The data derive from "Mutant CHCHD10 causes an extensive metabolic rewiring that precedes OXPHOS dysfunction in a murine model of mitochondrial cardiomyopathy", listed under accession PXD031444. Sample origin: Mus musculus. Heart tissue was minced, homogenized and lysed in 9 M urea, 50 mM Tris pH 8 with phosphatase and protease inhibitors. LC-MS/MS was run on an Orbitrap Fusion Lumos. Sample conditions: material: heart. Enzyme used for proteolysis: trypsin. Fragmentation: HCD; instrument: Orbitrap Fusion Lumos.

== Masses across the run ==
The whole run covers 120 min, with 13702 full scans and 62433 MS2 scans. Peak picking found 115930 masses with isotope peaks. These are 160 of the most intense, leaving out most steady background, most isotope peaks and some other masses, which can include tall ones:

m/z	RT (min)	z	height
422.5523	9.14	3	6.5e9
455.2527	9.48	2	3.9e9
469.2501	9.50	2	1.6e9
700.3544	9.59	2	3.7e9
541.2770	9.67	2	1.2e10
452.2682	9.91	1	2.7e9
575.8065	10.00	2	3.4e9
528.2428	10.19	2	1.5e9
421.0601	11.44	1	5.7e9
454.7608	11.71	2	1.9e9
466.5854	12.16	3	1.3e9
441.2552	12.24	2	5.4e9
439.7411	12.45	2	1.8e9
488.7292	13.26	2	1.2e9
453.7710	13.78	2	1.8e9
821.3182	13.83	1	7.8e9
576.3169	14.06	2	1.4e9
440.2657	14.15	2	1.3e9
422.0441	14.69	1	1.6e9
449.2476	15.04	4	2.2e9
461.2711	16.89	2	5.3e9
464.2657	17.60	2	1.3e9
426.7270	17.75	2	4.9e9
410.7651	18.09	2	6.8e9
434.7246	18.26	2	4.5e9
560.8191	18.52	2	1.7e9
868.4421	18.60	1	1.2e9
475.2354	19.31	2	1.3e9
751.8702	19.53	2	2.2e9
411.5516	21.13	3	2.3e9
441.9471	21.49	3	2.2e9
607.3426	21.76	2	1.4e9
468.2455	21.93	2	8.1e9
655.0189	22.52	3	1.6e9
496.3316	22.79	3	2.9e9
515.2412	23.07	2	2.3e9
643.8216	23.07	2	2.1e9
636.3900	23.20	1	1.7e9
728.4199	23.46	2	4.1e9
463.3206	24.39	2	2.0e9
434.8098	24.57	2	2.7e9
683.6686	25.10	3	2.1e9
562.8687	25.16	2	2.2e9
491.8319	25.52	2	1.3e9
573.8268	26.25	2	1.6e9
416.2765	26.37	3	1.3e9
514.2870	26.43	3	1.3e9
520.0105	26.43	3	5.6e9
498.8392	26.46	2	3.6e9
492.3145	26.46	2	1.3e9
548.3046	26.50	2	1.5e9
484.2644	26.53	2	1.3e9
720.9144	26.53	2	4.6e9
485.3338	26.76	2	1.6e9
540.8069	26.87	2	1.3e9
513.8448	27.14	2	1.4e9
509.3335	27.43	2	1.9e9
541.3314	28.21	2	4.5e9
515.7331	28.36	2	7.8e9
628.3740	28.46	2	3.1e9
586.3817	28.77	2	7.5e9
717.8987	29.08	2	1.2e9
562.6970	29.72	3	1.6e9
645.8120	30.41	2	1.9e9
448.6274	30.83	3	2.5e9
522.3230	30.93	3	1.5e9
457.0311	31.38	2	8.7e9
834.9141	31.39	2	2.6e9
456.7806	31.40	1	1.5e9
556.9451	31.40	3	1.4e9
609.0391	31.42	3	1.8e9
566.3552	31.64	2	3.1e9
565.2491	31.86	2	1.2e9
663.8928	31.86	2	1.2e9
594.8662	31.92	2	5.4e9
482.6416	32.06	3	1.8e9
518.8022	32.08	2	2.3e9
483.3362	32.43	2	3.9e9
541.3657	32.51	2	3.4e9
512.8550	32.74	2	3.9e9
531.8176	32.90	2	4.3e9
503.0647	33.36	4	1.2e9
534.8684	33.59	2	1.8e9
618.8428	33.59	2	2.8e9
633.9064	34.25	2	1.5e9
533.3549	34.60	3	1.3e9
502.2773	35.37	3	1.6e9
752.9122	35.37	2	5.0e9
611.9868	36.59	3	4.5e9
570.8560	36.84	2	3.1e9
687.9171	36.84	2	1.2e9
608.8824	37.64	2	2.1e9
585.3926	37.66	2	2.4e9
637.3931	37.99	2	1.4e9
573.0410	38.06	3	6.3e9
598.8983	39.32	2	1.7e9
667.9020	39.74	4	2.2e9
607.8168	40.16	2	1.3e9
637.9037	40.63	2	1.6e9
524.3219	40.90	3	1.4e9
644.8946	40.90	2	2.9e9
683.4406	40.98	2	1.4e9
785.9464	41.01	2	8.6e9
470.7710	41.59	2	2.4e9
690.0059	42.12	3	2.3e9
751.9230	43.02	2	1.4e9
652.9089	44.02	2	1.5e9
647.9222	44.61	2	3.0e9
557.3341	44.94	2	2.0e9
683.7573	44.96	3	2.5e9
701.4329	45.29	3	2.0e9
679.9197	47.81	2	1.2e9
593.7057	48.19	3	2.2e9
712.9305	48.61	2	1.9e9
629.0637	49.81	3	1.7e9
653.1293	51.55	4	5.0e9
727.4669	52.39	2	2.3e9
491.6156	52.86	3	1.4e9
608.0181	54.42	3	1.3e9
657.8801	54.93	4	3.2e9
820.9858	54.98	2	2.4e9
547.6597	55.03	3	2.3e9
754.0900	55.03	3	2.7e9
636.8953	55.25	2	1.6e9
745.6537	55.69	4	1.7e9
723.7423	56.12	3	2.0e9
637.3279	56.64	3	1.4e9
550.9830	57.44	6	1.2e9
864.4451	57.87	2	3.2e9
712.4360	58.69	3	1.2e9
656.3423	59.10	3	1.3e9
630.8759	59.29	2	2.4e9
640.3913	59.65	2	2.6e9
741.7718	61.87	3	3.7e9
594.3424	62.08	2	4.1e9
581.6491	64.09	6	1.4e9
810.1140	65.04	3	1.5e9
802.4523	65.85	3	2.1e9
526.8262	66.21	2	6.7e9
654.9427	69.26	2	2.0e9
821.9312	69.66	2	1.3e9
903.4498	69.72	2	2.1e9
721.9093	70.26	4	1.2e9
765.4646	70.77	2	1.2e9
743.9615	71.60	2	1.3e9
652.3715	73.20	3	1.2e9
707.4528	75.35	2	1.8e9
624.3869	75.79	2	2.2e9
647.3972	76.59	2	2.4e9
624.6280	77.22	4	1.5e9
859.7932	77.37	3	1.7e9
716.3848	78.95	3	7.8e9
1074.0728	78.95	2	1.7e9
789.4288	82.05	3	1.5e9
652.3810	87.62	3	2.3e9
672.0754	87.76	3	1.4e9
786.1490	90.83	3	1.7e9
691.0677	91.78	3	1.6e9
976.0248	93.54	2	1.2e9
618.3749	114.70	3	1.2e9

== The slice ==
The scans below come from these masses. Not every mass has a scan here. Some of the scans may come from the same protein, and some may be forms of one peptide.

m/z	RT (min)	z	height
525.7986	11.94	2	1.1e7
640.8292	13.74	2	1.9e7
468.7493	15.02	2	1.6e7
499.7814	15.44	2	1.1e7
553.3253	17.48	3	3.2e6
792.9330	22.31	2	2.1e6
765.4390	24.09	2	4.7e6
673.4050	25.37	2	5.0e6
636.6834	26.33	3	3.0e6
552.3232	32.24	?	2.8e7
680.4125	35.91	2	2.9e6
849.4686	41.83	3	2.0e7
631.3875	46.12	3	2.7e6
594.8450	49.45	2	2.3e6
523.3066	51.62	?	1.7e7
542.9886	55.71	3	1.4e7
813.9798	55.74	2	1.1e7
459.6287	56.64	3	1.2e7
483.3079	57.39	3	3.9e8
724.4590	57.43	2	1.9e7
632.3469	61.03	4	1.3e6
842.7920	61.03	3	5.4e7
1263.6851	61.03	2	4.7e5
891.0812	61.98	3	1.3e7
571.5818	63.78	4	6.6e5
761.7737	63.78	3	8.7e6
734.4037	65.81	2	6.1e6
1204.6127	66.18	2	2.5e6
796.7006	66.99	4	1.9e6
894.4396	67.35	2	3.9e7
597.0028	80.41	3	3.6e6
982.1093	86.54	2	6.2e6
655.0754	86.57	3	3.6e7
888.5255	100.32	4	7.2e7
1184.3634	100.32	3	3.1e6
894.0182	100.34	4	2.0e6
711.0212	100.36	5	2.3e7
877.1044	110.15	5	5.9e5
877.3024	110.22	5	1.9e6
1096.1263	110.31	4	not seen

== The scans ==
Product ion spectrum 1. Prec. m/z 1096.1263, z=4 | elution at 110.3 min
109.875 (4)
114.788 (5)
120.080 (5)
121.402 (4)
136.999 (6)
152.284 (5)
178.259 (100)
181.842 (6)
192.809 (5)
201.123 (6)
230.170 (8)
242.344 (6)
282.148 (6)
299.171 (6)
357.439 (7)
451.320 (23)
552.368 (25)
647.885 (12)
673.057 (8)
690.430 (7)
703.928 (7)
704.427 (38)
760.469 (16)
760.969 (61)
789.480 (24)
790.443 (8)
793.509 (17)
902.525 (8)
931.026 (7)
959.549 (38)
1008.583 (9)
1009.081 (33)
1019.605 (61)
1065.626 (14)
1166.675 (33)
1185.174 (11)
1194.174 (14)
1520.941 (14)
Rank 1: (tmtpro)-IK(tmtpro)QDSNLIGPEGGVLSSTVVSQVQAVFPEGALTK(tmtpro) - fairly high, 90%
Ions assigned:
F immonium: 120.080
int(LS): 201.123
int(VQA): 299.171
y1: 451.320
y2: 552.368
b6 2+: 647.885
b7 2+: 704.427
b8 2+: 760.969
b9 2+: 789.480
y5: 793.509
b11 2+: 902.525
b13 2+: 959.549
b14 2+: 1009.081
y7: 1019.605
b15 2+: 1065.626
y8: 1166.675
b18-H2O 2+: 1194.174
b8: 1520.941

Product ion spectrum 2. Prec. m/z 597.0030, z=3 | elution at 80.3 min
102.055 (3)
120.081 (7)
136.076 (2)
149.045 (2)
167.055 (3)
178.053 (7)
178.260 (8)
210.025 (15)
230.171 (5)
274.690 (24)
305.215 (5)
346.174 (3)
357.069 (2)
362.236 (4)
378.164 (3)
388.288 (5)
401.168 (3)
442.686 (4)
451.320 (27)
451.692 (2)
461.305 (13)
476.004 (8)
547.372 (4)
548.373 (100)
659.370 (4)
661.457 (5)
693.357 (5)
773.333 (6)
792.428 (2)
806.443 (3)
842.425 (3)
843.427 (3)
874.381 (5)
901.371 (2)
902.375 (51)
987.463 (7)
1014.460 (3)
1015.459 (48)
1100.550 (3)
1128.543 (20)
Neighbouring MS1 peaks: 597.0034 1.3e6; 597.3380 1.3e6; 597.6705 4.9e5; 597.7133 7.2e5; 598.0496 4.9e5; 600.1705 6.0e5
Rank 1: no reliable match

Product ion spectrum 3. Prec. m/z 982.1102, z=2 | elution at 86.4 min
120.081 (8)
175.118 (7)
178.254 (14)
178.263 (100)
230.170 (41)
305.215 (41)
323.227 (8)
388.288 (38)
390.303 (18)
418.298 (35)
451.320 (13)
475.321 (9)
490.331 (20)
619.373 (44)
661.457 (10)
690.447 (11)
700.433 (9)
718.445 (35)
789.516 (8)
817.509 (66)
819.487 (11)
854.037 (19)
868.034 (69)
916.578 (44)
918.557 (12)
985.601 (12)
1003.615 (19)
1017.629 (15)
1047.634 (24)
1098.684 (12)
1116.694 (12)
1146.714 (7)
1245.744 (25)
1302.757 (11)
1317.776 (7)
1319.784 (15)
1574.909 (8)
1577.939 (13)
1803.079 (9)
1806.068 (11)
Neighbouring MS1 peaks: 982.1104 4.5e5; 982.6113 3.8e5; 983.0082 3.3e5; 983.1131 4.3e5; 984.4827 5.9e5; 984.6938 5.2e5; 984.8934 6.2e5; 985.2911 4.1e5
Rank 1: (tmtpro)-LGGSVVVSLEGK(tmtpro)PL - high, 99%
Ions assigned:
intact tag: 305.215
a1: 390.303
b1: 418.298
b2: 475.321
int(GK(tmtpro)): 490.331
b4: 619.373
y3: 661.457
a5: 690.447
b5-H2O: 700.433
b5: 718.445
a6: 789.516
b6: 817.509
b12 2+: 868.034
b7: 916.578
b8-H2O: 985.601
b8: 1003.615
y7: 1047.634
b9-H2O: 1098.684
b9: 1116.694
y8: 1146.714
b10: 1245.744
b11: 1302.757

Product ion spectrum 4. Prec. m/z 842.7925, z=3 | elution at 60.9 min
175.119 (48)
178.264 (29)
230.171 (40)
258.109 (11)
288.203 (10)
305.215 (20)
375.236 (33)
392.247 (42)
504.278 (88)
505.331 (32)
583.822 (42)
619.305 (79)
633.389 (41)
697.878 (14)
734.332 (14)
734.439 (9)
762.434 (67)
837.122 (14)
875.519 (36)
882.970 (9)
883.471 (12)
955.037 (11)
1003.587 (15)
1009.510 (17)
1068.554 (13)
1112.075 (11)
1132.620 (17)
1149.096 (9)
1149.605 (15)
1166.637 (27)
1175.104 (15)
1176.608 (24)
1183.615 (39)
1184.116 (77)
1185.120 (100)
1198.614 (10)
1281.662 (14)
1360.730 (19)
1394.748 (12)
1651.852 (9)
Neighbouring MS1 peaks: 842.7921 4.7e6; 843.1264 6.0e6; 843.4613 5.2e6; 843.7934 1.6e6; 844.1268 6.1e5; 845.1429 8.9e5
Rank 1: (tmtpro)-SIQEIQELDK(tmtpro)DDESLR - high, 99%
Ions assigned:
y1: 175.119
int(QE): 258.109
y2: 288.203
intact tag: 305.215
y3: 375.236
b1: 392.247
y4: 504.278
b2: 505.331
y7 2+: 583.822
y5: 619.305
b3: 633.389
y9 2+: 697.878
y6: 734.332
a4: 734.439
b4: 762.434
precursor-NH3 3+: 837.122
b5: 875.519
y12 2+: 882.970
y12 2+ isotope: 883.471
b7: 1132.620
y7-NH3: 1149.605
y7: 1166.637
y8: 1281.662
b9: 1360.730
y9: 1394.748
y11: 1651.852

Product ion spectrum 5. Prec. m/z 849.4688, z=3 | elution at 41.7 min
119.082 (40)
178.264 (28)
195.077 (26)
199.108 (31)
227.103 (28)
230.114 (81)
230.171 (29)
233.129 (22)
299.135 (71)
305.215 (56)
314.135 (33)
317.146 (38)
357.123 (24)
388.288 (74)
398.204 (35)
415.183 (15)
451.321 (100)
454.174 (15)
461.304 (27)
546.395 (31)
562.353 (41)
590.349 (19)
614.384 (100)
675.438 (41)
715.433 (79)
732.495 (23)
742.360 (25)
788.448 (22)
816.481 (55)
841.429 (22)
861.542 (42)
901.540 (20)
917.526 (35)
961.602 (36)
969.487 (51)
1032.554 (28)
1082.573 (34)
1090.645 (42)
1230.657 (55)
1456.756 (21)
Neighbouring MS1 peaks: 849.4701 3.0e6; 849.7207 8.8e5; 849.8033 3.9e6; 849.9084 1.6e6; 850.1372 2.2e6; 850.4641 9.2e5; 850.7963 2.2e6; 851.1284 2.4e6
Rank 1: TQSVLK(tmtpro)EPEPTDTTTYK(tmtpro) - high, 99%
Ions assigned:
int(PT): 199.108
int(EP): 227.103
b2: 230.114
b3-H2O: 299.135
intact tag: 305.215
int(PTD): 314.135
b3: 317.146
b4-H2O: 398.204
int(PTDT): 415.183
y1: 451.321
int(LK(tmtpro)): 546.395
int(K(tmtpro)E): 562.353
y2: 614.384
int(LK(tmtpro)E): 675.438
y3: 715.433
int(SVLK(tmtpro)): 732.495
int(K(tmtpro)EPE): 788.448
y4: 816.481
y5: 917.526
b6: 961.602
y6: 1032.554
b7: 1090.645
y8: 1230.657
y10: 1456.756

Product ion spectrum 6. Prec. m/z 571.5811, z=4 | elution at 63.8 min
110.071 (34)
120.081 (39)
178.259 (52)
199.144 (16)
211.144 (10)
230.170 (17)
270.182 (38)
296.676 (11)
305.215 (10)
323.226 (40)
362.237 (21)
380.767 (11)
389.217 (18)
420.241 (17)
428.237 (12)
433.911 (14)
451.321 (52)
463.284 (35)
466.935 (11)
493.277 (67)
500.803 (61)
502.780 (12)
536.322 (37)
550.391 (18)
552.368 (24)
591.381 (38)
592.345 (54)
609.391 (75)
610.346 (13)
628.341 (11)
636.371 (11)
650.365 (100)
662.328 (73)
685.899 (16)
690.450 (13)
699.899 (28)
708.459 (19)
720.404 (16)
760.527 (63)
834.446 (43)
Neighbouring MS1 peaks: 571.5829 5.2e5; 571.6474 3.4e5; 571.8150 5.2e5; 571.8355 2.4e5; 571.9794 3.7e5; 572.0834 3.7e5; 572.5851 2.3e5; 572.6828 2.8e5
Rank 1: (tmtpro)-GMVQGGLGATQSALVGTK(tmtpro) - high, 99%
Ions assigned:
int(LVG): 270.182
intact tag: 305.215
b1: 362.237
y1: 451.321
b2: 493.277
y2: 552.368
y3-H2O: 591.381
b3: 592.345
y3: 609.391
y4-H2O: 690.450
y4: 708.459
b4: 720.404
b6: 834.446

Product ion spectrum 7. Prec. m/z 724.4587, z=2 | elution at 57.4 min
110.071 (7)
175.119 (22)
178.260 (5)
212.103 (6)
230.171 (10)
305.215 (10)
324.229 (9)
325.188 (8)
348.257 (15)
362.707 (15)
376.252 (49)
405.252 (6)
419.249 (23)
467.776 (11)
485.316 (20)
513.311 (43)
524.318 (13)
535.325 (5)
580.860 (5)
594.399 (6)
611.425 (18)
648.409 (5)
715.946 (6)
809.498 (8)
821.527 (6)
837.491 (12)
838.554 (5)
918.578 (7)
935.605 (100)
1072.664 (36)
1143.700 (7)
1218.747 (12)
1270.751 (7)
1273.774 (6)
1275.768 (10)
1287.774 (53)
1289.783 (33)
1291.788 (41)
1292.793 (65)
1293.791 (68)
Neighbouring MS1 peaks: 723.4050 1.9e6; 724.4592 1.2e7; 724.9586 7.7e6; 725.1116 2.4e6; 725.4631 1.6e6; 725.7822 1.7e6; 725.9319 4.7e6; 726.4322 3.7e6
Rank 1: (tmtpro)-AHPNLPILIR - high, 99%
Ions assigned:
H immonium: 110.071
y1: 175.119
int(PN): 212.103
intact tag: 305.215
int(LPI): 324.229
int(PNL): 325.188
a1: 348.257
b1: 376.252
b5 2+: 419.249
b6 2+: 467.776
a2: 485.316
b2: 513.311
b7 2+: 524.318
int(PNLPI): 535.325
b8 2+: 580.860
y5-NH3: 594.399
y5: 611.425
int(PNLPIL): 648.409
precursor-NH3 2+: 715.946
a5: 809.498
y7-NH3: 821.527
b5: 837.491
y7: 838.554
y8-NH3: 918.578
y8: 935.605
y9: 1072.664

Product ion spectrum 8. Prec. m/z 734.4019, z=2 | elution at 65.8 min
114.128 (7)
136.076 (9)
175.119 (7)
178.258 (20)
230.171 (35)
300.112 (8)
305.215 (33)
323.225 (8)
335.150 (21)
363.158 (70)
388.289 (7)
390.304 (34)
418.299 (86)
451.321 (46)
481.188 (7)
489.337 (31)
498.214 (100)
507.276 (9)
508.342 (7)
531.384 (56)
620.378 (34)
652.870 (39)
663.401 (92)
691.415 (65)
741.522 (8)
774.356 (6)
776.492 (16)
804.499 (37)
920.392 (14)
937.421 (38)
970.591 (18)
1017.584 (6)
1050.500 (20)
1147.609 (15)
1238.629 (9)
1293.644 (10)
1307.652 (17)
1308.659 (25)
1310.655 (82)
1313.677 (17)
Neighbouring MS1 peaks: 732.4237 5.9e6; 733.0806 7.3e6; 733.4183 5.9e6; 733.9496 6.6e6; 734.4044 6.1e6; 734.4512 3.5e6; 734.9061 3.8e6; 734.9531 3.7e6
Rank 1: (tmtpro)-LLPLNDC(cam)RY - high, 98%
Ions assigned:
Y immonium: 136.076
intact tag: 305.215
a1: 390.304
b1: 418.299
y3-NH3: 481.188
y3: 498.214
b2: 531.384
b4: 741.522
y7-NH3: 920.392
y7: 937.421
b6: 970.591
y8: 1050.500

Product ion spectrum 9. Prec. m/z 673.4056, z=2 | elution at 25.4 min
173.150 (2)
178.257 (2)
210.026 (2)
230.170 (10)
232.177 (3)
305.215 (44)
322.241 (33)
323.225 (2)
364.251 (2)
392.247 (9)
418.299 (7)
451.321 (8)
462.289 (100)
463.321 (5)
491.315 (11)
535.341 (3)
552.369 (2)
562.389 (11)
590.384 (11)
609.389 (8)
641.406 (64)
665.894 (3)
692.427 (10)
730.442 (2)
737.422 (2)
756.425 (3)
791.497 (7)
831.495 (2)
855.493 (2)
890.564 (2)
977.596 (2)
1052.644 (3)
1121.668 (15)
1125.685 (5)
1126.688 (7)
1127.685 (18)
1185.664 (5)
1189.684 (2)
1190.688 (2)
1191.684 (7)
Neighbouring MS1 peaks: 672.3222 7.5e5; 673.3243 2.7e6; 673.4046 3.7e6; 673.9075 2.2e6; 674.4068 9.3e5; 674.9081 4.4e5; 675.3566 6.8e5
Rank 1: (tmtpro)-SVVM(ox)GTK(tmtpro) - high, 99%
Ions assigned:
intact tag: 305.215
a1: 364.251
b1: 392.247
y1: 451.321
a2: 463.321
b2: 491.315
y2-NH3: 535.341
y2: 552.369
a3: 562.389
b3: 590.384
y3: 609.389
precursor-CH4SO 2+: 641.406
y4-CH4SO: 692.427
b5-CH4SO: 730.442
b4: 737.422
y4: 756.425
y5-CH4SO: 791.497
b6-CH4SO: 831.495
y5: 855.493
y6-CH4SO: 890.564

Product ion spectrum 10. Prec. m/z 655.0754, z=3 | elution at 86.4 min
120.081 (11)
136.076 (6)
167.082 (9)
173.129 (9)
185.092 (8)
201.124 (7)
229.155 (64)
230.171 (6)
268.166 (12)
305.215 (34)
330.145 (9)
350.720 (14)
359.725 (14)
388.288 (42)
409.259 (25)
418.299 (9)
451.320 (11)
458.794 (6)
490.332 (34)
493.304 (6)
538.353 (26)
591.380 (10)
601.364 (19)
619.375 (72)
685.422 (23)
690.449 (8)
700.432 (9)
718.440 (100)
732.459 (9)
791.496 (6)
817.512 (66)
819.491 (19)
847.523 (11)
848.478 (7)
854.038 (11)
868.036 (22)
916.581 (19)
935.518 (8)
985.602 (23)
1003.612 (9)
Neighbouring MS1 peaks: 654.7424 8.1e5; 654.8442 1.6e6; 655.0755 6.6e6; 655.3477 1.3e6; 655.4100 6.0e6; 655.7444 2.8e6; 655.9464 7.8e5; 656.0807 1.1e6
The same neutral mass as scan 3, in a different charge state and at about the same time. Recurring here: scan 3's b1, b4, b5, b6, b7, b8 and b12 2+.
Rank 1: (tmtpro)-LGGSVVVSLEGK(tmtpro)PL - high, 99%
Ions assigned:
int(SL-CO): 173.129
int(SL): 201.124
y2: 229.155
intact tag: 305.215
b1: 418.299
int(GK(tmtpro)): 490.332
a4: 591.380
b4-H2O: 601.364
b4: 619.375
a5: 690.449
b5-H2O: 700.432
b5: 718.440
int(LEGK(tmtpro)): 732.459
b6: 817.512
y5: 847.523
b12 2+: 868.036
b7: 916.581
b8-H2O: 985.602
b8: 1003.612

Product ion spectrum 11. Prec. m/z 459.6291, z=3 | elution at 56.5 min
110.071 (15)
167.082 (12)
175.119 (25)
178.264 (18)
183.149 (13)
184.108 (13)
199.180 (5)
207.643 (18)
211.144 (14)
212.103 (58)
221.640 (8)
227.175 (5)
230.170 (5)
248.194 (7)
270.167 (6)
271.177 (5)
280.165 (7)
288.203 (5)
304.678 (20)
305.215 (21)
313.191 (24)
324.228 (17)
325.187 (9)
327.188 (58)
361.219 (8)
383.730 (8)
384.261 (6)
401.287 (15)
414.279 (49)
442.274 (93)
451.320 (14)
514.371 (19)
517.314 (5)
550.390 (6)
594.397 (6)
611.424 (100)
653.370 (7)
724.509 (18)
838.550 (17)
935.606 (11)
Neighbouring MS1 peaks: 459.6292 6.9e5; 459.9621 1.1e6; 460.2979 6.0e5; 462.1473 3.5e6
Relative to scan 7, the neutral mass is about 71.04 Da lighter. Recurring here: that scan's y1, y5, y7 and y8. Shifted by that mass, divided by the ion's charge: that scan's b2 to 442.274 (b1 here), b5 2+ to 383.730 (b4 2+ here).
Rank 1: (tmtpro)-HPNLPILIR - high, 99%
Ions assigned:
H immonium: 110.071
y1: 175.119
int(LP-CO): 183.149
int(PN-CO): 184.108
int(IL-CO): 199.180
int(LP): 211.144
int(PN): 212.103
b1 2+: 221.640
int(IL): 227.175
b2 2+: 270.167
y2-NH3: 271.177
y2: 288.203
intact tag: 305.215
int(LPI): 324.228
int(PNL): 325.187
b3 2+: 327.188
b4 2+: 383.730
y3-NH3: 384.261
y3: 401.287
a1: 414.279
b1: 442.274
y4: 514.371
y5-NH3: 594.397
y5: 611.424
b3: 653.370
y6: 724.509
y7: 838.550
y8: 935.606

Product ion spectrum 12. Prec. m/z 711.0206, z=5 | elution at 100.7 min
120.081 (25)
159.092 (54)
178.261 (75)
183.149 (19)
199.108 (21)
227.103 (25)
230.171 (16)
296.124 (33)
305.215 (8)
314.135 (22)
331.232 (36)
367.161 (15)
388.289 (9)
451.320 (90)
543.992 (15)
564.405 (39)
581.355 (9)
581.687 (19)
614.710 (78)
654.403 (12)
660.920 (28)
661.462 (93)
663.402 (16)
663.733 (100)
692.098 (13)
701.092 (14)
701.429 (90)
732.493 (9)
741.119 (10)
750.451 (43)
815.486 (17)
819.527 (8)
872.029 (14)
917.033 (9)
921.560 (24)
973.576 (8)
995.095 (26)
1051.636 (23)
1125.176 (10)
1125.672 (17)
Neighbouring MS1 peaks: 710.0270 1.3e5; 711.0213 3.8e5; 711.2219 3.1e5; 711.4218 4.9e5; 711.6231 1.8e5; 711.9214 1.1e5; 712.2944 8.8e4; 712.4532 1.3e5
Rank 1: (tmtpro)-ESK(tmtpro)K(tmtpro)EDLVFIFWAPESAPLK(tmtpro) - high, 99%
Ions assigned:
F immonium: 120.081
W immonium: 159.092
int(PE-CO): 199.108
int(PE): 227.103
int(PES-H2O): 296.124
intact tag: 305.215
int(PES): 314.135
y3 2+: 331.232
y1: 451.320
b6 3+: 543.992
y2: 564.405
b7 3+: 581.687
b8 3+: 614.710
y3: 661.462
b9 3+: 663.733
b10 3+: 701.429
y4: 732.493
b11 3+: 750.451
b6 2+: 815.486
y5: 819.527
b7 2+: 872.029
b8 2+: 921.560
b9 2+: 995.095
b10 2+: 1051.636
b11 2+: 1125.176
b11 2+ isotope: 1125.672

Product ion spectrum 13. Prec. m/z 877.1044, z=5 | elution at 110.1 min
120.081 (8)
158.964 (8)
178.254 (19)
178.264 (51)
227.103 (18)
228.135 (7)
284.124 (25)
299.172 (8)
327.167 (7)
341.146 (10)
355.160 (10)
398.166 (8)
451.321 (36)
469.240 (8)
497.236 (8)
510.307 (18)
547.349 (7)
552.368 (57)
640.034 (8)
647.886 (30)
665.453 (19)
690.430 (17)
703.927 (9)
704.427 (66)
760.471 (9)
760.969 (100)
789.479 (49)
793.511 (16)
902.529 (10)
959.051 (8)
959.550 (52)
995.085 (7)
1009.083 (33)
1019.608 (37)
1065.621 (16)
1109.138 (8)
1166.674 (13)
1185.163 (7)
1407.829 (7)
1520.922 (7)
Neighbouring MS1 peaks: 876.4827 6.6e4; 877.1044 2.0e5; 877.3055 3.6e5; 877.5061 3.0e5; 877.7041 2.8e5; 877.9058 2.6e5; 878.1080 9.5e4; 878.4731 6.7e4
Same neutral mass as scan 1, in a different charge state and at about the same time. The peaks in common include that scan's b13 2+, b14 2+, b15 2+, y1, y2, y5, y7 and y8.
Rank 1: (tmtpro)-IK(tmtpro)QDSNLIGPEGGVLSSTVVSQVQAVFPEGALTK(tmtpro) - fairly high, 90%
Ions assigned:
F immonium: 120.081
int(PE): 227.103
int(NL): 228.135
int(GPE): 284.124
int(VQA): 299.172
int(GPEG): 341.146
int(PEGA): 355.160
y1: 451.321
y7 2+: 510.307
b4 2+: 547.349
y2: 552.368
b6 2+: 647.886
y3: 665.453
b7 2+: 704.427
b8 2+: 760.969
b9 2+: 789.479
y5: 793.511
b11 2+: 902.529
b13 2+: 959.550
b14 2+: 1009.083
y7: 1019.608
b15 2+: 1065.621
b16 2+: 1109.138
y8: 1166.674
b8: 1520.922

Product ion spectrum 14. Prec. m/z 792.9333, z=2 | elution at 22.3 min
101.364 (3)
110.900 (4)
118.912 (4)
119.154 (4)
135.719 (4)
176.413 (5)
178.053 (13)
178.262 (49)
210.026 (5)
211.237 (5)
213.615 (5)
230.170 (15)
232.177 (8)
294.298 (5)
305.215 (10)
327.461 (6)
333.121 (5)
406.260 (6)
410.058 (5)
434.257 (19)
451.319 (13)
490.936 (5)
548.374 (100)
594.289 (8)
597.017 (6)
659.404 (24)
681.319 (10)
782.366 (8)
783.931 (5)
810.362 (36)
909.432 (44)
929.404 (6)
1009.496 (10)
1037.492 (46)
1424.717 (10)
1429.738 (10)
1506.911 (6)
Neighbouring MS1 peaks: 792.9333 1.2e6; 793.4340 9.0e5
Rank 1: (tmtpro)-EC(cam)SEVQPK(tmtpro) - high, 99%
Ions assigned:
intact tag: 305.215
a1: 406.260
b1: 434.257
y1: 451.319
y2: 548.374
b2: 594.289
y3-NH3: 659.404
b3: 681.319
a4: 782.366
precursor-H2O 2+: 783.931
b4: 810.362
b5: 909.432
a6: 1009.496
b6: 1037.492

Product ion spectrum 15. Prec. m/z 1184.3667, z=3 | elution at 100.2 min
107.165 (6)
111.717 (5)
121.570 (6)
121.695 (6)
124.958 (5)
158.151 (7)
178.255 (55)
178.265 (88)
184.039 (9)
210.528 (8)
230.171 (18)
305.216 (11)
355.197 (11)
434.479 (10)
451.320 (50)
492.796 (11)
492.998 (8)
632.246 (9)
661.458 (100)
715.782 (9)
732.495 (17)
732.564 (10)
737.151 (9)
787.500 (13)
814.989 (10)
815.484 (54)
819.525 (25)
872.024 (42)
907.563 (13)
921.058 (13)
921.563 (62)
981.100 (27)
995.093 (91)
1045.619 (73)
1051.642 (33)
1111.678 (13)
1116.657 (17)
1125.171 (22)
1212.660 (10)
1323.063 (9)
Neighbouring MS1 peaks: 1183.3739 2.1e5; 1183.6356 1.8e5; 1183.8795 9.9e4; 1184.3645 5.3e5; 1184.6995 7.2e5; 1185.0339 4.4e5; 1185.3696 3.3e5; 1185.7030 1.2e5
The same neutral mass as scan 12, at another charge and at about the same time. The peaks in common include scan 12's b8 2+, b9 2+, b10 2+, b11 2+, y1, y3, y4 and y5.
Rank 1: (tmtpro)-ESK(tmtpro)K(tmtpro)EDLVFIFWAPESAPLK(tmtpro) - high, 99%
Ions assigned:
intact tag: 305.216
y1: 451.320
y3: 661.458
y4: 732.495
b6 2+: 815.484
y5: 819.525
b7 2+: 872.024
b8 2+: 921.563
b9 2+: 995.093
y7: 1045.619
b10 2+: 1051.642
y8: 1116.657
b11 2+: 1125.171

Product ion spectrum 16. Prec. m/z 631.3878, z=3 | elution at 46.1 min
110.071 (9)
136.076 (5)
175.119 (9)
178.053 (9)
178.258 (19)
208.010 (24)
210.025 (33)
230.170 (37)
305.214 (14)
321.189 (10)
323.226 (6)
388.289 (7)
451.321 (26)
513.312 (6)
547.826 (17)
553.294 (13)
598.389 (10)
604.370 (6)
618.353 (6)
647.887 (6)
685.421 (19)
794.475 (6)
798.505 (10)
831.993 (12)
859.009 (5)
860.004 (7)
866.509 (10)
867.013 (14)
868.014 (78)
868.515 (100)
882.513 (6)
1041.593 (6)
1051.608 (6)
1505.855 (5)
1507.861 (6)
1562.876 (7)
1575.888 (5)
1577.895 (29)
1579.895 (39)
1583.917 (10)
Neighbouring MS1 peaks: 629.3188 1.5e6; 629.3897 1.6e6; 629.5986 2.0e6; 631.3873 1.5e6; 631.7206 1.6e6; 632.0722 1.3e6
Rank 1: (tmtpro)-GGK(tmtpro)NELSFK(tmtpro) - high, 99%
Ions assigned:
intact tag: 305.214
y1: 451.321
b5 2+: 547.826
y2: 598.389
b6 2+: 604.370
b7 2+: 647.887
y3: 685.421
y4: 798.505
y6: 1041.593

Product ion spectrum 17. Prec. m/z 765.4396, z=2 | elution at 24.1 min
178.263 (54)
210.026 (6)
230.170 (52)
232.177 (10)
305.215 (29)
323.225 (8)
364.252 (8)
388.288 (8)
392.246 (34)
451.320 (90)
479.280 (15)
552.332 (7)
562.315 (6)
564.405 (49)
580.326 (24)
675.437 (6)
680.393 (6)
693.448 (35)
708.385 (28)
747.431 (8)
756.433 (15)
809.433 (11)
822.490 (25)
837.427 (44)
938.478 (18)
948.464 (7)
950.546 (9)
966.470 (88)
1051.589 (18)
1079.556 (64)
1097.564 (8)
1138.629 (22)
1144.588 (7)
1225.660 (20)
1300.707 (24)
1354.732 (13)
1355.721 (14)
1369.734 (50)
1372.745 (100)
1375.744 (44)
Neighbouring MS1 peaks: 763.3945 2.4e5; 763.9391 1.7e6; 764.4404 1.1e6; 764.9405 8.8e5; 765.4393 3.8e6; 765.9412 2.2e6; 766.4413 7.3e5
Rank 1: (tmtpro)-SSTQEEIK(tmtpro) - high, 99%
Ions assigned:
intact tag: 305.215
a1: 364.252
b1: 392.246
y1: 451.320
b2: 479.280
a3: 552.332
b3-H2O: 562.315
y2: 564.405
b3: 580.326
y3-H2O: 675.437
a4: 680.393
y3: 693.448
b4: 708.385
precursor-H2O 2+: 756.433
a5: 809.433
y4: 822.490
b5: 837.427
a6: 938.478
b6-H2O: 948.464
y5: 950.546
b6: 966.470
y6: 1051.589
b7: 1079.556
y7: 1138.629

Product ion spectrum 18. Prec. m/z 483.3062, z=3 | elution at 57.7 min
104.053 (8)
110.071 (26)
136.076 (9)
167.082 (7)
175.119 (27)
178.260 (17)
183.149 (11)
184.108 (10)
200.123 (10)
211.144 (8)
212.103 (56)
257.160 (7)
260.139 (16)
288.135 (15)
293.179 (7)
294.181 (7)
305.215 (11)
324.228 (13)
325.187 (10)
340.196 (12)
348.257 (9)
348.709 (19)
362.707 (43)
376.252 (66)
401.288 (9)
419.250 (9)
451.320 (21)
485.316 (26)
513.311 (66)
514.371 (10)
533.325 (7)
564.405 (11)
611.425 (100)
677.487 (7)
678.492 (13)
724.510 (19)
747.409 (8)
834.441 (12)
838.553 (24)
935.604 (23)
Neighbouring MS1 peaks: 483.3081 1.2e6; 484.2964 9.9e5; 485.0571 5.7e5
Same neutral mass as scan 7, at another charge and at about the same time. Shared peaks include scan 7's b1, b2, b5 2+, y1, y5, y7 and y8.
Rank 1: (tmtpro)-AHPNLPILIR - high, 99%
Ions assigned:
H immonium: 110.071
y1: 175.119
int(LP-CO): 183.149
int(PN-CO): 184.108
int(LP): 211.144
int(PN): 212.103
b2 2+: 257.160
intact tag: 305.215
int(LPI): 324.228
int(PNL): 325.187
a1: 348.257
b4 2+: 362.707
b1: 376.252
y3: 401.288
b5 2+: 419.250
a2: 485.316
b2: 513.311
y4: 514.371
y5: 611.425
y6: 724.510
y7: 838.553
y8: 935.604

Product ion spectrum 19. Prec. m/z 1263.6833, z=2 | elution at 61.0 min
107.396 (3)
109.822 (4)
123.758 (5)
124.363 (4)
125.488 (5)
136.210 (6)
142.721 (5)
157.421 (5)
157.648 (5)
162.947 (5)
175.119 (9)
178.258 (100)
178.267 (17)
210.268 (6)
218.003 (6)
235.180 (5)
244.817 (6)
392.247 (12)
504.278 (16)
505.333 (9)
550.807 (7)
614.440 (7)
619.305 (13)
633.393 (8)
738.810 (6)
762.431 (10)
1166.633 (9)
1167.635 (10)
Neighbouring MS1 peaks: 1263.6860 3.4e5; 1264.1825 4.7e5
Same neutral mass as scan 4, in a different charge state and at about the same time. The peaks in common include scan 4's b1, b2, b3, b4, y1, y4, y5 and y7.
Rank 1: (tmtpro)-SIQEIQELDK(tmtpro)DDESLR - high, 99%
Ions assigned:
y1: 175.119
b1: 392.247
y4: 504.278
b2: 505.333
y5: 619.305
b3: 633.393
b4: 762.431
y7: 1166.633
b15-H2O 2+: 1167.635

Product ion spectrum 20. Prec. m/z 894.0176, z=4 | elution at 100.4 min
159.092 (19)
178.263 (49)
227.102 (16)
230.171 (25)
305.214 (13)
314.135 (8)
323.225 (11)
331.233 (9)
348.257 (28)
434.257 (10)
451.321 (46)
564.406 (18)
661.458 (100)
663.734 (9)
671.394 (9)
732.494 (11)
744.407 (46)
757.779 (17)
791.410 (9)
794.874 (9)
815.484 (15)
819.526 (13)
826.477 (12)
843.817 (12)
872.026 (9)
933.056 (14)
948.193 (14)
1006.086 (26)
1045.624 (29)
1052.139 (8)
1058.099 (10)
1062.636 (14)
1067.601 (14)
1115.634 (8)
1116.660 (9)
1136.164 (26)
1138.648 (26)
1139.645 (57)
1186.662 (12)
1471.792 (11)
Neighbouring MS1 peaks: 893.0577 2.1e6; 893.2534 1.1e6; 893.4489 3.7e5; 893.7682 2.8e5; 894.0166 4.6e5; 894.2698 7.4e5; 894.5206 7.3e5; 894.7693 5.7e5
Compared with scan 15, this peptide measures about 21.96 Da heavier. Recurring here: scan 15's y1, y3, y4, y5, y7 and y8. Moved by the same mass, divided by the ion's charge: scan 15's b6 2+ to 826.477, b9 2+ to 1006.086, b10 2+ to 1062.636, b11 2+ to 1136.164.
Rank 1: (tmtpro)-ESK(tmtpro)K(tmtpro)EDLVFIFWAPESAPLK(tmtpro), carrying a sodium ion in place of a proton (+21.982 Da) at an undetermined site - fairly high, 90%
Ions assigned:
W immonium: 159.092
int(PE): 227.102
intact tag: 305.214
int(PES): 314.135
y3 2+: 331.233
b1: 434.257
y1: 451.321
y2: 564.406
y3: 661.458
y4: 732.494
b11 3+: 757.779
y5: 819.526
b6 2+: 826.477
b9 2+: 1006.086
y7: 1045.624
b10 2+: 1062.636
y8: 1116.660
b11 2+: 1136.164

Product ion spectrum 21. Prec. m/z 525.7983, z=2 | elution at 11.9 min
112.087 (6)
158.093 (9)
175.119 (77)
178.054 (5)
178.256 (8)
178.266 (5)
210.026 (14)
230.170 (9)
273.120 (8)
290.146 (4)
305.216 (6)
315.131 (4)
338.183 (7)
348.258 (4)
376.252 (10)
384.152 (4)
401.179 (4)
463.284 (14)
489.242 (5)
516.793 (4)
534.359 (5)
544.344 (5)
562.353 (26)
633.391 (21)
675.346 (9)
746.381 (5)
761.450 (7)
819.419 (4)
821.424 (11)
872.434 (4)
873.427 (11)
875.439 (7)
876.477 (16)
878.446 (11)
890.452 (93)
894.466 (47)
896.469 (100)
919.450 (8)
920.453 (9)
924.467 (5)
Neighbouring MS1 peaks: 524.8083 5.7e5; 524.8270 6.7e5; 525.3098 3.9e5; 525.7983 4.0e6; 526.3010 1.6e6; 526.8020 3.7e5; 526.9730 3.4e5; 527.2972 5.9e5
Rank 1: (tmtpro)-ASVAQDR - high, 99%
Ions assigned:
R-NH3 immonium: 112.087
y1-NH3: 158.093
y1: 175.119
y2-NH3: 273.120
y2: 290.146
intact tag: 305.216
int(AQD): 315.131
a1: 348.258
b1: 376.252
y3-NH3: 401.179
b2: 463.284
y4: 489.242
precursor-H2O 2+: 516.793
a3: 534.359
b3-H2O: 544.344
b3: 562.353
b4: 633.391
y6: 675.346
b5: 761.450
b6: 876.477

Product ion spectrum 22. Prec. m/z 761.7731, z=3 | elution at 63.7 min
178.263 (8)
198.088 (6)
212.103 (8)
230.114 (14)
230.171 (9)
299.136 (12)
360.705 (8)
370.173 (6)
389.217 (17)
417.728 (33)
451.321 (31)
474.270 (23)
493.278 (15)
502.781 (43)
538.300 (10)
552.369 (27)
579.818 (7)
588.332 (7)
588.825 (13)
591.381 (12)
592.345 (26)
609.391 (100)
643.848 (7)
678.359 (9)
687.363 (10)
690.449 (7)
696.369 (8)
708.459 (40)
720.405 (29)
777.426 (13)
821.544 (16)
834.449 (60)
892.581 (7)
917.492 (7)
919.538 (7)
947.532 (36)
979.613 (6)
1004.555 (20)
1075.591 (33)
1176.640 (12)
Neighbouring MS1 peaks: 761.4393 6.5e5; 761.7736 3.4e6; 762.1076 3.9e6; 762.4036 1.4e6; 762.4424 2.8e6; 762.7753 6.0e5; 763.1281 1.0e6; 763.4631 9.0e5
The same neutral mass as scan 6, at another charge and at about the same time. Shared peaks include that scan's b2, b3, b4, b6, y1, y2, y3 and y4.
Rank 1: (tmtpro)-GMVQGGLGATQSALVGTK(tmtpro) - high, 99%
Ions assigned:
int(TQ-H2O): 212.103
int(TQ): 230.114
y1: 451.321
b2: 493.278
y2: 552.369
y3-H2O: 591.381
b3: 592.345
y3: 609.391
y4-H2O: 690.449
y4: 708.459
b4: 720.405
b5: 777.426
y5: 821.544
b6: 834.449
y6: 892.581
a7: 919.538
b7: 947.532
y7: 979.613
b8: 1004.555
b9: 1075.591
b10: 1176.640

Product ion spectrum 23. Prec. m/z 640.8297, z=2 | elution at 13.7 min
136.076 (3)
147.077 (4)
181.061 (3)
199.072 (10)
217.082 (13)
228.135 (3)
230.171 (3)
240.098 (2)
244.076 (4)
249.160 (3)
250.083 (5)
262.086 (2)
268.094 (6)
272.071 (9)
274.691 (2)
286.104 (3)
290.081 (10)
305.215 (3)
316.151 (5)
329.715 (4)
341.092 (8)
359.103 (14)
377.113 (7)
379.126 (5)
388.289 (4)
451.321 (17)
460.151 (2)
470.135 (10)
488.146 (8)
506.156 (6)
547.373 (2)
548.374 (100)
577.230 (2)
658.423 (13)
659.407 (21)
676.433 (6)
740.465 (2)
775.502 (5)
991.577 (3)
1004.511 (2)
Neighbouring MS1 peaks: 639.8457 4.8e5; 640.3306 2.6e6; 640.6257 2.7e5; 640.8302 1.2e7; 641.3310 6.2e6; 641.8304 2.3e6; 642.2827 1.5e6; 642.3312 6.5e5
Relative to scan 14, the neutral mass is about 304.21 Da lighter. Recurring here: scan 14's y1 and y2. Shifted by that mass: that scan's b2 to 290.081, b3 to 377.113, b4 to 506.156.
Rank 1: EC(cam)SEVQPK(tmtpro) - high, 99%
Ions assigned:
int(SE-H2O): 199.072
int(SE): 217.082
int(VQ): 228.135
a2: 262.086
b2-H2O: 272.071
b2: 290.081
intact tag: 305.215
int(SEV): 316.151
b3-H2O: 359.103
b3: 377.113
y1: 451.321
b4-H2O: 488.146
b4: 506.156
y2: 548.374
y3-H2O: 658.423
y3-NH3: 659.407
y3: 676.433
y4: 775.502
y6: 991.577

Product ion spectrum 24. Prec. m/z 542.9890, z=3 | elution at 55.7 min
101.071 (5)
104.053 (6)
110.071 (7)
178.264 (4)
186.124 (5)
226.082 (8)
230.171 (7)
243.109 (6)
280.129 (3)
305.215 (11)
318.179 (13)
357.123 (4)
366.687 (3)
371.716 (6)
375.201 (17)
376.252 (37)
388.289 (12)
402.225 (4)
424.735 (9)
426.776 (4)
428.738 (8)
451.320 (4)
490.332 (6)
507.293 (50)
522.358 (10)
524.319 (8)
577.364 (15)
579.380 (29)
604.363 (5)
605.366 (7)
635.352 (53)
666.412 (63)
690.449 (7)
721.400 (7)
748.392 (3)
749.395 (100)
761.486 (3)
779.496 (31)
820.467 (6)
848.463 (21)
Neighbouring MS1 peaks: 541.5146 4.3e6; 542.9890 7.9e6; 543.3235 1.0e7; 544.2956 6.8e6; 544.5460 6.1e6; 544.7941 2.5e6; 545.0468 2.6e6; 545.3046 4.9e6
Rank 1: (tmtpro)-AMQNVLSGK(tmtpro)A - high, 99%
Ions assigned:
Q immonium: 101.071
M immonium: 104.053
int(QN): 243.109
intact tag: 305.215
b1: 376.252
int(GK(tmtpro)): 490.332
b2: 507.293
y2: 522.358
int(SGK(tmtpro)): 577.364
y3: 579.380
b3: 635.352
y4: 666.412
int(LSGK(tmtpro)): 690.449
a4: 721.400
b4: 749.395
y5-H2O: 761.486
y5: 779.496
a5: 820.467
b5: 848.463

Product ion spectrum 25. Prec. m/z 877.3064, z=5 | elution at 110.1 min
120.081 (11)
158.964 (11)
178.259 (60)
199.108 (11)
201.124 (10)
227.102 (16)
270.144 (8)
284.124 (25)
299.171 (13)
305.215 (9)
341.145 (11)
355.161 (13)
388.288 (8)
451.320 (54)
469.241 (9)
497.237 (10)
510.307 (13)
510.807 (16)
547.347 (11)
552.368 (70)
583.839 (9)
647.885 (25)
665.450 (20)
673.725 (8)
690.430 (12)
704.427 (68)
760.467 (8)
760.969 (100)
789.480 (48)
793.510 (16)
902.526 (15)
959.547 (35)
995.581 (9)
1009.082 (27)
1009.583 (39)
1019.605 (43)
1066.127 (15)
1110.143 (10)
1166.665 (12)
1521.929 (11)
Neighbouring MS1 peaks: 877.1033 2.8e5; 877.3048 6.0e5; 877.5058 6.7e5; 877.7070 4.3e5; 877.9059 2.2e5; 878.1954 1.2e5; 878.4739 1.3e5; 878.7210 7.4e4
Rank 1: (tmtpro)-IK(tmtpro)QDSNLIGPEGGVLSSTVVSQVQAVFPEGALTK(tmtpro) as its M+1 isotope - fairly high, 90%
Ions assigned:
F immonium: 120.081
int(PE-CO): 199.108
int(LS): 201.124
int(PE): 227.102
int(GPE): 284.124
int(VQA): 299.171
intact tag: 305.215
int(GPEG): 341.145
int(PEGA): 355.161
y1: 451.320
y7 2+: 510.307
y7 2+ isotope: 510.807
b4 2+: 547.347
y2: 552.368
y8 2+: 583.839
b6 2+: 647.885
y3: 665.450
b7 2+: 704.427
b8 2+: 760.969
b9 2+: 789.480
y5: 793.510
b11 2+: 902.526
b13 2+: 959.547
b14 2+: 1009.082
b14 2+ isotope: 1009.583
y7: 1019.605
y8: 1166.665

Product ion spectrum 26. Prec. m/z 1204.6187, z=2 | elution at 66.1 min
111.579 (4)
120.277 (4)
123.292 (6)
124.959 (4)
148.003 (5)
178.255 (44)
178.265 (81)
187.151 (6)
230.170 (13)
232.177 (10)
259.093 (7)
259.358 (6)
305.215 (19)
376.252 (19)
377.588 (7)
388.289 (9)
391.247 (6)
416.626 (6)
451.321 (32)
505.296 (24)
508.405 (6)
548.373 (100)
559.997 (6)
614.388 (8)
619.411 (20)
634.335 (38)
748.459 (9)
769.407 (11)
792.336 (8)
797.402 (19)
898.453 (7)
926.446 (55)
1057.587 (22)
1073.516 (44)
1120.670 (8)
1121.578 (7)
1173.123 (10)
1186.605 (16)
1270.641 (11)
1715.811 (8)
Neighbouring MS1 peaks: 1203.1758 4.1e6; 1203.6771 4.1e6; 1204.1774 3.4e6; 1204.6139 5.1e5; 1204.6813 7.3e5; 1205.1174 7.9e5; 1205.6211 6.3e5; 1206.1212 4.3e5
Rank 1: (tmtpro)-AEEYEFLTPM(ox)EEAPK(tmtpro) - high, 99%
Ions assigned:
int(EE): 259.093
intact tag: 305.215
b1: 376.252
y1: 451.321
b2: 505.296
y2: 548.373
y3: 619.411
b3: 634.335
y4: 748.459
a4: 769.407
b4: 797.402
a5: 898.453
b5: 926.446
y7-CH4SO: 1057.587
b6: 1073.516
y7: 1121.578
b7: 1186.605

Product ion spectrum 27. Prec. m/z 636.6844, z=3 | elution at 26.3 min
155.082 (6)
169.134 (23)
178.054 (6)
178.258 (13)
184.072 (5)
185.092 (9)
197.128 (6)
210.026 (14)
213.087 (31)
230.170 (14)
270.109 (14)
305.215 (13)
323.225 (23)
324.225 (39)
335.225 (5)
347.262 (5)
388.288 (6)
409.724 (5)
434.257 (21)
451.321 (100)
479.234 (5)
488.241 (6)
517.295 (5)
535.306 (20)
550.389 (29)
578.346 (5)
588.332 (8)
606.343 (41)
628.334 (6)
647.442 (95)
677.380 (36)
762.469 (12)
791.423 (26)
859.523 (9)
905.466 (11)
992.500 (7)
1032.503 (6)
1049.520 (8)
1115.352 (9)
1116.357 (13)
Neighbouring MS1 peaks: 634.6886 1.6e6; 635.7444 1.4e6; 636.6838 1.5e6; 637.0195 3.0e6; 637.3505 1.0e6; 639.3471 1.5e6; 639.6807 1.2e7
Rank 1: (tmtpro)-ETAANNSGPDPVK(tmtpro) - high, 99%
Ions assigned:
int(GP): 155.082
int(PV-CO): 169.134
int(PD-CO): 185.092
int(PV): 197.128
int(PD): 213.087
int(GPD): 270.109
intact tag: 305.215
y3 2+: 324.225
b1: 434.257
y1: 451.321
b2-H2O: 517.295
b2: 535.306
y2: 550.389
a3: 578.346
b3-H2O: 588.332
b3: 606.343
y3: 647.442
b4: 677.380
y4: 762.469
b5: 791.423
y5: 859.523
b6: 905.466
b7: 992.500
b8: 1049.520

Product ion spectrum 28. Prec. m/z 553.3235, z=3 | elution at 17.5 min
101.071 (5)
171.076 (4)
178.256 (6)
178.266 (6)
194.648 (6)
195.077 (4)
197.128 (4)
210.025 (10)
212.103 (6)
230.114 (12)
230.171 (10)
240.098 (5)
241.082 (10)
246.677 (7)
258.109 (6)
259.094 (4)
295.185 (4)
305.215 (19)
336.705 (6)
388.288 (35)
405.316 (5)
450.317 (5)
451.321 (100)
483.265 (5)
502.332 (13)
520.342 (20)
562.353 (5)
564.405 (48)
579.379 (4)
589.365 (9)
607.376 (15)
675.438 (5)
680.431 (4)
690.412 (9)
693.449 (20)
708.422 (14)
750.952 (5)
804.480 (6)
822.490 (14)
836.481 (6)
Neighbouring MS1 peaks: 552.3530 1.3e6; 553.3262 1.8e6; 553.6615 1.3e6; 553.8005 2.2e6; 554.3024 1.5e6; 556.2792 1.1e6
Against scan 17, this peptide measures about 128.08 Da heavier. Shared peaks include scan 17's y1, y2, y3 and y4. Moved by the same mass: scan 17's b1 to 520.342 (b2 here), b2 to 607.376 (b3 here), b3 to 708.422 (b4 here), b4 to 836.481 (b5 here).
Rank 1: K(tmtpro)SSTQEEIK(tmtpro) - low, 60%; alternatively (tmtpro)-KSSTQEEIK(tmtpro) - very low, 30%
Ions assigned under the best match:
Q immonium: 101.071
int(TQ-H2O): 212.103
int(TQ): 230.114
int(QE-H2O): 240.098
int(EE-H2O): 241.082
int(QE): 258.109
int(EE): 259.094
b3-H2O 2+: 295.185
intact tag: 305.215
a1: 405.316
y1: 451.321
b6 2+: 483.265
b2-H2O: 502.332
b2: 520.342
y2: 564.405
a3: 579.379
b3-H2O: 589.365
b3: 607.376
y3-H2O: 675.438
a4: 680.431
b4-H2O: 690.412
y3: 693.449
b4: 708.422
y4-H2O: 804.480
y4: 822.490
b5: 836.481

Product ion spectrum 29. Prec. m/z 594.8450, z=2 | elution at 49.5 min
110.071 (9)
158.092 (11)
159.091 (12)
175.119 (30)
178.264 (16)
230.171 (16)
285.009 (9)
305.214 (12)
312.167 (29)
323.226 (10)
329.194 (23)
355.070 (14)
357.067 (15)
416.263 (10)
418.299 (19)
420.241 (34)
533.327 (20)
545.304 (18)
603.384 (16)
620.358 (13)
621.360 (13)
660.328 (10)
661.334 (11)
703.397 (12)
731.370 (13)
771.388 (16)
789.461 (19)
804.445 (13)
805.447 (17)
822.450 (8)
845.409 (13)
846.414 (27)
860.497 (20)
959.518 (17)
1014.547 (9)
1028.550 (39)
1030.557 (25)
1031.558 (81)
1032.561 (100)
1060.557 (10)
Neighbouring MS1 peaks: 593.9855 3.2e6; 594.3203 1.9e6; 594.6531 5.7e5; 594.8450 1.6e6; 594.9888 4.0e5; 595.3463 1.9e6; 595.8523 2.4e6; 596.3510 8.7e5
Rank 1: (tmtpro)-LANWAPGR - high, 99%
Ions assigned:
y1-NH3: 158.092
W immonium: 159.091
y1: 175.119
intact tag: 305.214
y3-NH3: 312.167
y3: 329.194
b1: 418.299
b3: 603.384
y7: 771.388
b4: 789.461
b5: 860.497

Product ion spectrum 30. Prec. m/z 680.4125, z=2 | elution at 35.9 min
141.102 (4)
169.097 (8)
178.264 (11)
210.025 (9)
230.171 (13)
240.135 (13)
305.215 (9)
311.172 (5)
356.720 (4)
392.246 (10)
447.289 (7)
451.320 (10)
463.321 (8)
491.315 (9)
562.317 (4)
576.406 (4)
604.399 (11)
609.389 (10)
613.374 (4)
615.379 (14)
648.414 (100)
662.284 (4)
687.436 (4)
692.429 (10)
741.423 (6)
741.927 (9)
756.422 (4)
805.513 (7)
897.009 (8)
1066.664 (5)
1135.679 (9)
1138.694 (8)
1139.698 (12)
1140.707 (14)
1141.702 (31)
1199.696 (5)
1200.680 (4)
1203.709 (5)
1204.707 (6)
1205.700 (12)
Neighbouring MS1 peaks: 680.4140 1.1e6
Rank 1: (tmtpro)-SVLM(ox)GTK(tmtpro) - high, 99%
Ions assigned:
intact tag: 305.215
b1: 392.246
y1: 451.320
a2: 463.321
b2: 491.315
a3: 576.406
b3: 604.399
y3: 609.389
precursor-CH4SO 2+: 648.414
b4-CH4SO: 687.436
y4-CH4SO: 692.429
y4: 756.422
y5-CH4SO: 805.513

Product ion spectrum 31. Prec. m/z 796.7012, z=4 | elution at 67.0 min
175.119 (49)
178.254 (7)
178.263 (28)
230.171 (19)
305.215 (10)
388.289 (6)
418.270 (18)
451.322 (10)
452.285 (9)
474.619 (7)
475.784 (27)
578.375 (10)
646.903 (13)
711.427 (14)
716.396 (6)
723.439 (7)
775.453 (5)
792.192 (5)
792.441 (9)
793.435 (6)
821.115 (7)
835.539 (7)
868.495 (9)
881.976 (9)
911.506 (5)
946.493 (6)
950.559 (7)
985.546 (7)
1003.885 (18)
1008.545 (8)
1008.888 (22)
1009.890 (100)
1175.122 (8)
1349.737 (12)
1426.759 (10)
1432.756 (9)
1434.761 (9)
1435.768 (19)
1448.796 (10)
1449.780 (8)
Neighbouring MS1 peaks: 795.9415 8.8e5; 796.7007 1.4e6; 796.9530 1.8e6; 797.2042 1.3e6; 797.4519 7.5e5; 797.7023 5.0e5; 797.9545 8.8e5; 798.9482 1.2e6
Rank 1: (tmtpro)-FTGIK(tmtpro)HEWQVNGLDDIK(tmtpro)DR - high, 99%
Ions assigned:
y1: 175.119
intact tag: 305.215
y4 2+: 418.270
b1: 452.285
b7 3+: 474.619
y5 2+: 475.784
b5 2+: 578.375
b6 2+: 646.903
b7 2+: 711.427
y10-NH3 2+: 716.396
b4: 723.439
precursor-H2O 4+: 792.192
precursor-NH3 4+: 792.441
y15 3+: 821.115
y4: 835.539
b9 2+: 868.495
y12 2+: 881.976
y18 3+: 911.506
y13 2+: 946.493
y5: 950.559
b18 3+: 1003.885
b15 2+: 1175.122
y9: 1349.737
y10: 1448.796

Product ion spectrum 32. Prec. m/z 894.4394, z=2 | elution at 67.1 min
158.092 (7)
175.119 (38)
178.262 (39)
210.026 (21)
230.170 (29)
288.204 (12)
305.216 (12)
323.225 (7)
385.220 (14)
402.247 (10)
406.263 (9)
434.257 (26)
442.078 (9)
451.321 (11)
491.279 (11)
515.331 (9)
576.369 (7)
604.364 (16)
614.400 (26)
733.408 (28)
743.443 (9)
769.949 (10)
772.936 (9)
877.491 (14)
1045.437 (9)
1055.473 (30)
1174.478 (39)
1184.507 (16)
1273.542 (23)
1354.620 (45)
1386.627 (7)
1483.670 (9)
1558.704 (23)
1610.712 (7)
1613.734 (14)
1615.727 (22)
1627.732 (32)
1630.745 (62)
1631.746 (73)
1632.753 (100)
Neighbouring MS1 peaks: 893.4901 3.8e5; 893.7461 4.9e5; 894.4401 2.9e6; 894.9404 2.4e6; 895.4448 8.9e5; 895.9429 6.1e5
Rank 1: none found

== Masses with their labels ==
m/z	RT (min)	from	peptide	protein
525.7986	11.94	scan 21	(tmtpro)-ASVAQDR	Plin4
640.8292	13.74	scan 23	EC(cam)SEVQPK(tmtpro)	Ndufa2
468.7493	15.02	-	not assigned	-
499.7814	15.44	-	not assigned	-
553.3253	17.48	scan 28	K(tmtpro)SSTQEEIK(tmtpro) (site uncertain)	Cfl2
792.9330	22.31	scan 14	(tmtpro)-EC(cam)SEVQPK(tmtpro)	Ndufa2
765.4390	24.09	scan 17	(tmtpro)-SSTQEEIK(tmtpro)	Cfl2
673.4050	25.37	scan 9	(tmtpro)-SVVM(ox)GTK(tmtpro)	Plin4
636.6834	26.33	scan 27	(tmtpro)-ETAANNSGPDPVK(tmtpro)	Map7d1
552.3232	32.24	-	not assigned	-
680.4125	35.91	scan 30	(tmtpro)-SVLM(ox)GTK(tmtpro)	Plin4
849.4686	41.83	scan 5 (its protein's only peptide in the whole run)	TQSVLK(tmtpro)EPEPTDTTTYK(tmtpro)	Ndufv3 (rests on one peptide)
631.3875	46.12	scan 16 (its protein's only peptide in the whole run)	(tmtpro)-GGK(tmtpro)NELSFK(tmtpro)	Fyb1 (rests on one peptide)
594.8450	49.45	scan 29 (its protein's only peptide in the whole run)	(tmtpro)-LANWAPGR	Pnkp (rests on one peptide)
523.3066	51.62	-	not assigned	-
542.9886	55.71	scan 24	(tmtpro)-AMQNVLSGK(tmtpro)A	Ndufa2
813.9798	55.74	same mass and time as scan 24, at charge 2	(tmtpro)-AMQNVLSGK(tmtpro)A	Ndufa2
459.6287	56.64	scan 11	(tmtpro)-HPNLPILIR	Ndufa2
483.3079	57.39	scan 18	(tmtpro)-AHPNLPILIR	Ndufa2
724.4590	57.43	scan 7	(tmtpro)-AHPNLPILIR	Ndufa2
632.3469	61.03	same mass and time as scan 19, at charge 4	(tmtpro)-SIQEIQELDK(tmtpro)DDESLR	Arhgdia
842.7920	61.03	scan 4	(tmtpro)-SIQEIQELDK(tmtpro)DDESLR	Arhgdia
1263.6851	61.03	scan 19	(tmtpro)-SIQEIQELDK(tmtpro)DDESLR	Arhgdia
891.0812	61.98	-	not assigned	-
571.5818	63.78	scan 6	(tmtpro)-GMVQGGLGATQSALVGTK(tmtpro)	Plin4
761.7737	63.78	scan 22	(tmtpro)-GMVQGGLGATQSALVGTK(tmtpro)	Plin4
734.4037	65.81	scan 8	(tmtpro)-LLPLNDC(cam)RY	Cfl2
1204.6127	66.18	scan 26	(tmtpro)-AEEYEFLTPM(ox)EEAPK(tmtpro)	Arhgdia
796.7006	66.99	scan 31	(tmtpro)-FTGIK(tmtpro)HEWQVNGLDDIK(tmtpro)DR	Cfl2
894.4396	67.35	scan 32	not assigned	-
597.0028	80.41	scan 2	not assigned	-
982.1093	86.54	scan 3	(tmtpro)-LGGSVVVSLEGK(tmtpro)PL	Cfl2
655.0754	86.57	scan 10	(tmtpro)-LGGSVVVSLEGK(tmtpro)PL	Cfl2
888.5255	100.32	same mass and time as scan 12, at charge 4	(tmtpro)-ESK(tmtpro)K(tmtpro)EDLVFIFWAPESAPLK(tmtpro)	Cfl2
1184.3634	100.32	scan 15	(tmtpro)-ESK(tmtpro)K(tmtpro)EDLVFIFWAPESAPLK(tmtpro)	Cfl2
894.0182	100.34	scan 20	(tmtpro)-ESK(tmtpro)K(tmtpro)EDLVFIFWAPESAPLK(tmtpro), carrying a sodium ion in place of a proton (+21.982 Da) at an undetermined site	Cfl2
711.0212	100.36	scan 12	(tmtpro)-ESK(tmtpro)K(tmtpro)EDLVFIFWAPESAPLK(tmtpro)	Cfl2
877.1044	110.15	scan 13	(tmtpro)-IK(tmtpro)QDSNLIGPEGGVLSSTVVSQVQAVFPEGALTK(tmtpro)	Ank2
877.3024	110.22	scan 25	(tmtpro)-IK(tmtpro)QDSNLIGPEGGVLSSTVVSQVQAVFPEGALTK(tmtpro) as its M+1 isotope	Ank2
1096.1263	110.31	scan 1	(tmtpro)-IK(tmtpro)QDSNLIGPEGGVLSSTVVSQVQAVFPEGALTK(tmtpro)	Ank2

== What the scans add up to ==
- Scans 3, 8, 10, 12, 15, 17, 20, 28 and 31: 6 peptides of Cofilin-2 (Cfl2, P45591). These scans cover residues 22-30, 74-82, 93-112, 128-146 and 153-166 of its 166 residues.
- Scans 4, 19 and 26: 2 peptides of Rho GDP-dissociation inhibitor 1 (Arhgdia, Q99PT1). These scans cover residues 34-49 and 153-167 of its 204 residues.
- Scans 6, 9, 21, 22 and 30: 4 peptides of Perilipin-4 (Plin4, O88492). These scans cover residues 114-131, 191-197, 422-428 and 1299-1305 of its 1403 residues.
- Scans 7, 11, 14, 18, 23 and 24: 4 peptides of NADH dehydrogenase [ubiquinone] 1 alpha subcomplex subunit 2 (Ndufa2, Q9CQ75). These scans cover residues 47-64 and 90-99 of its 99 residues.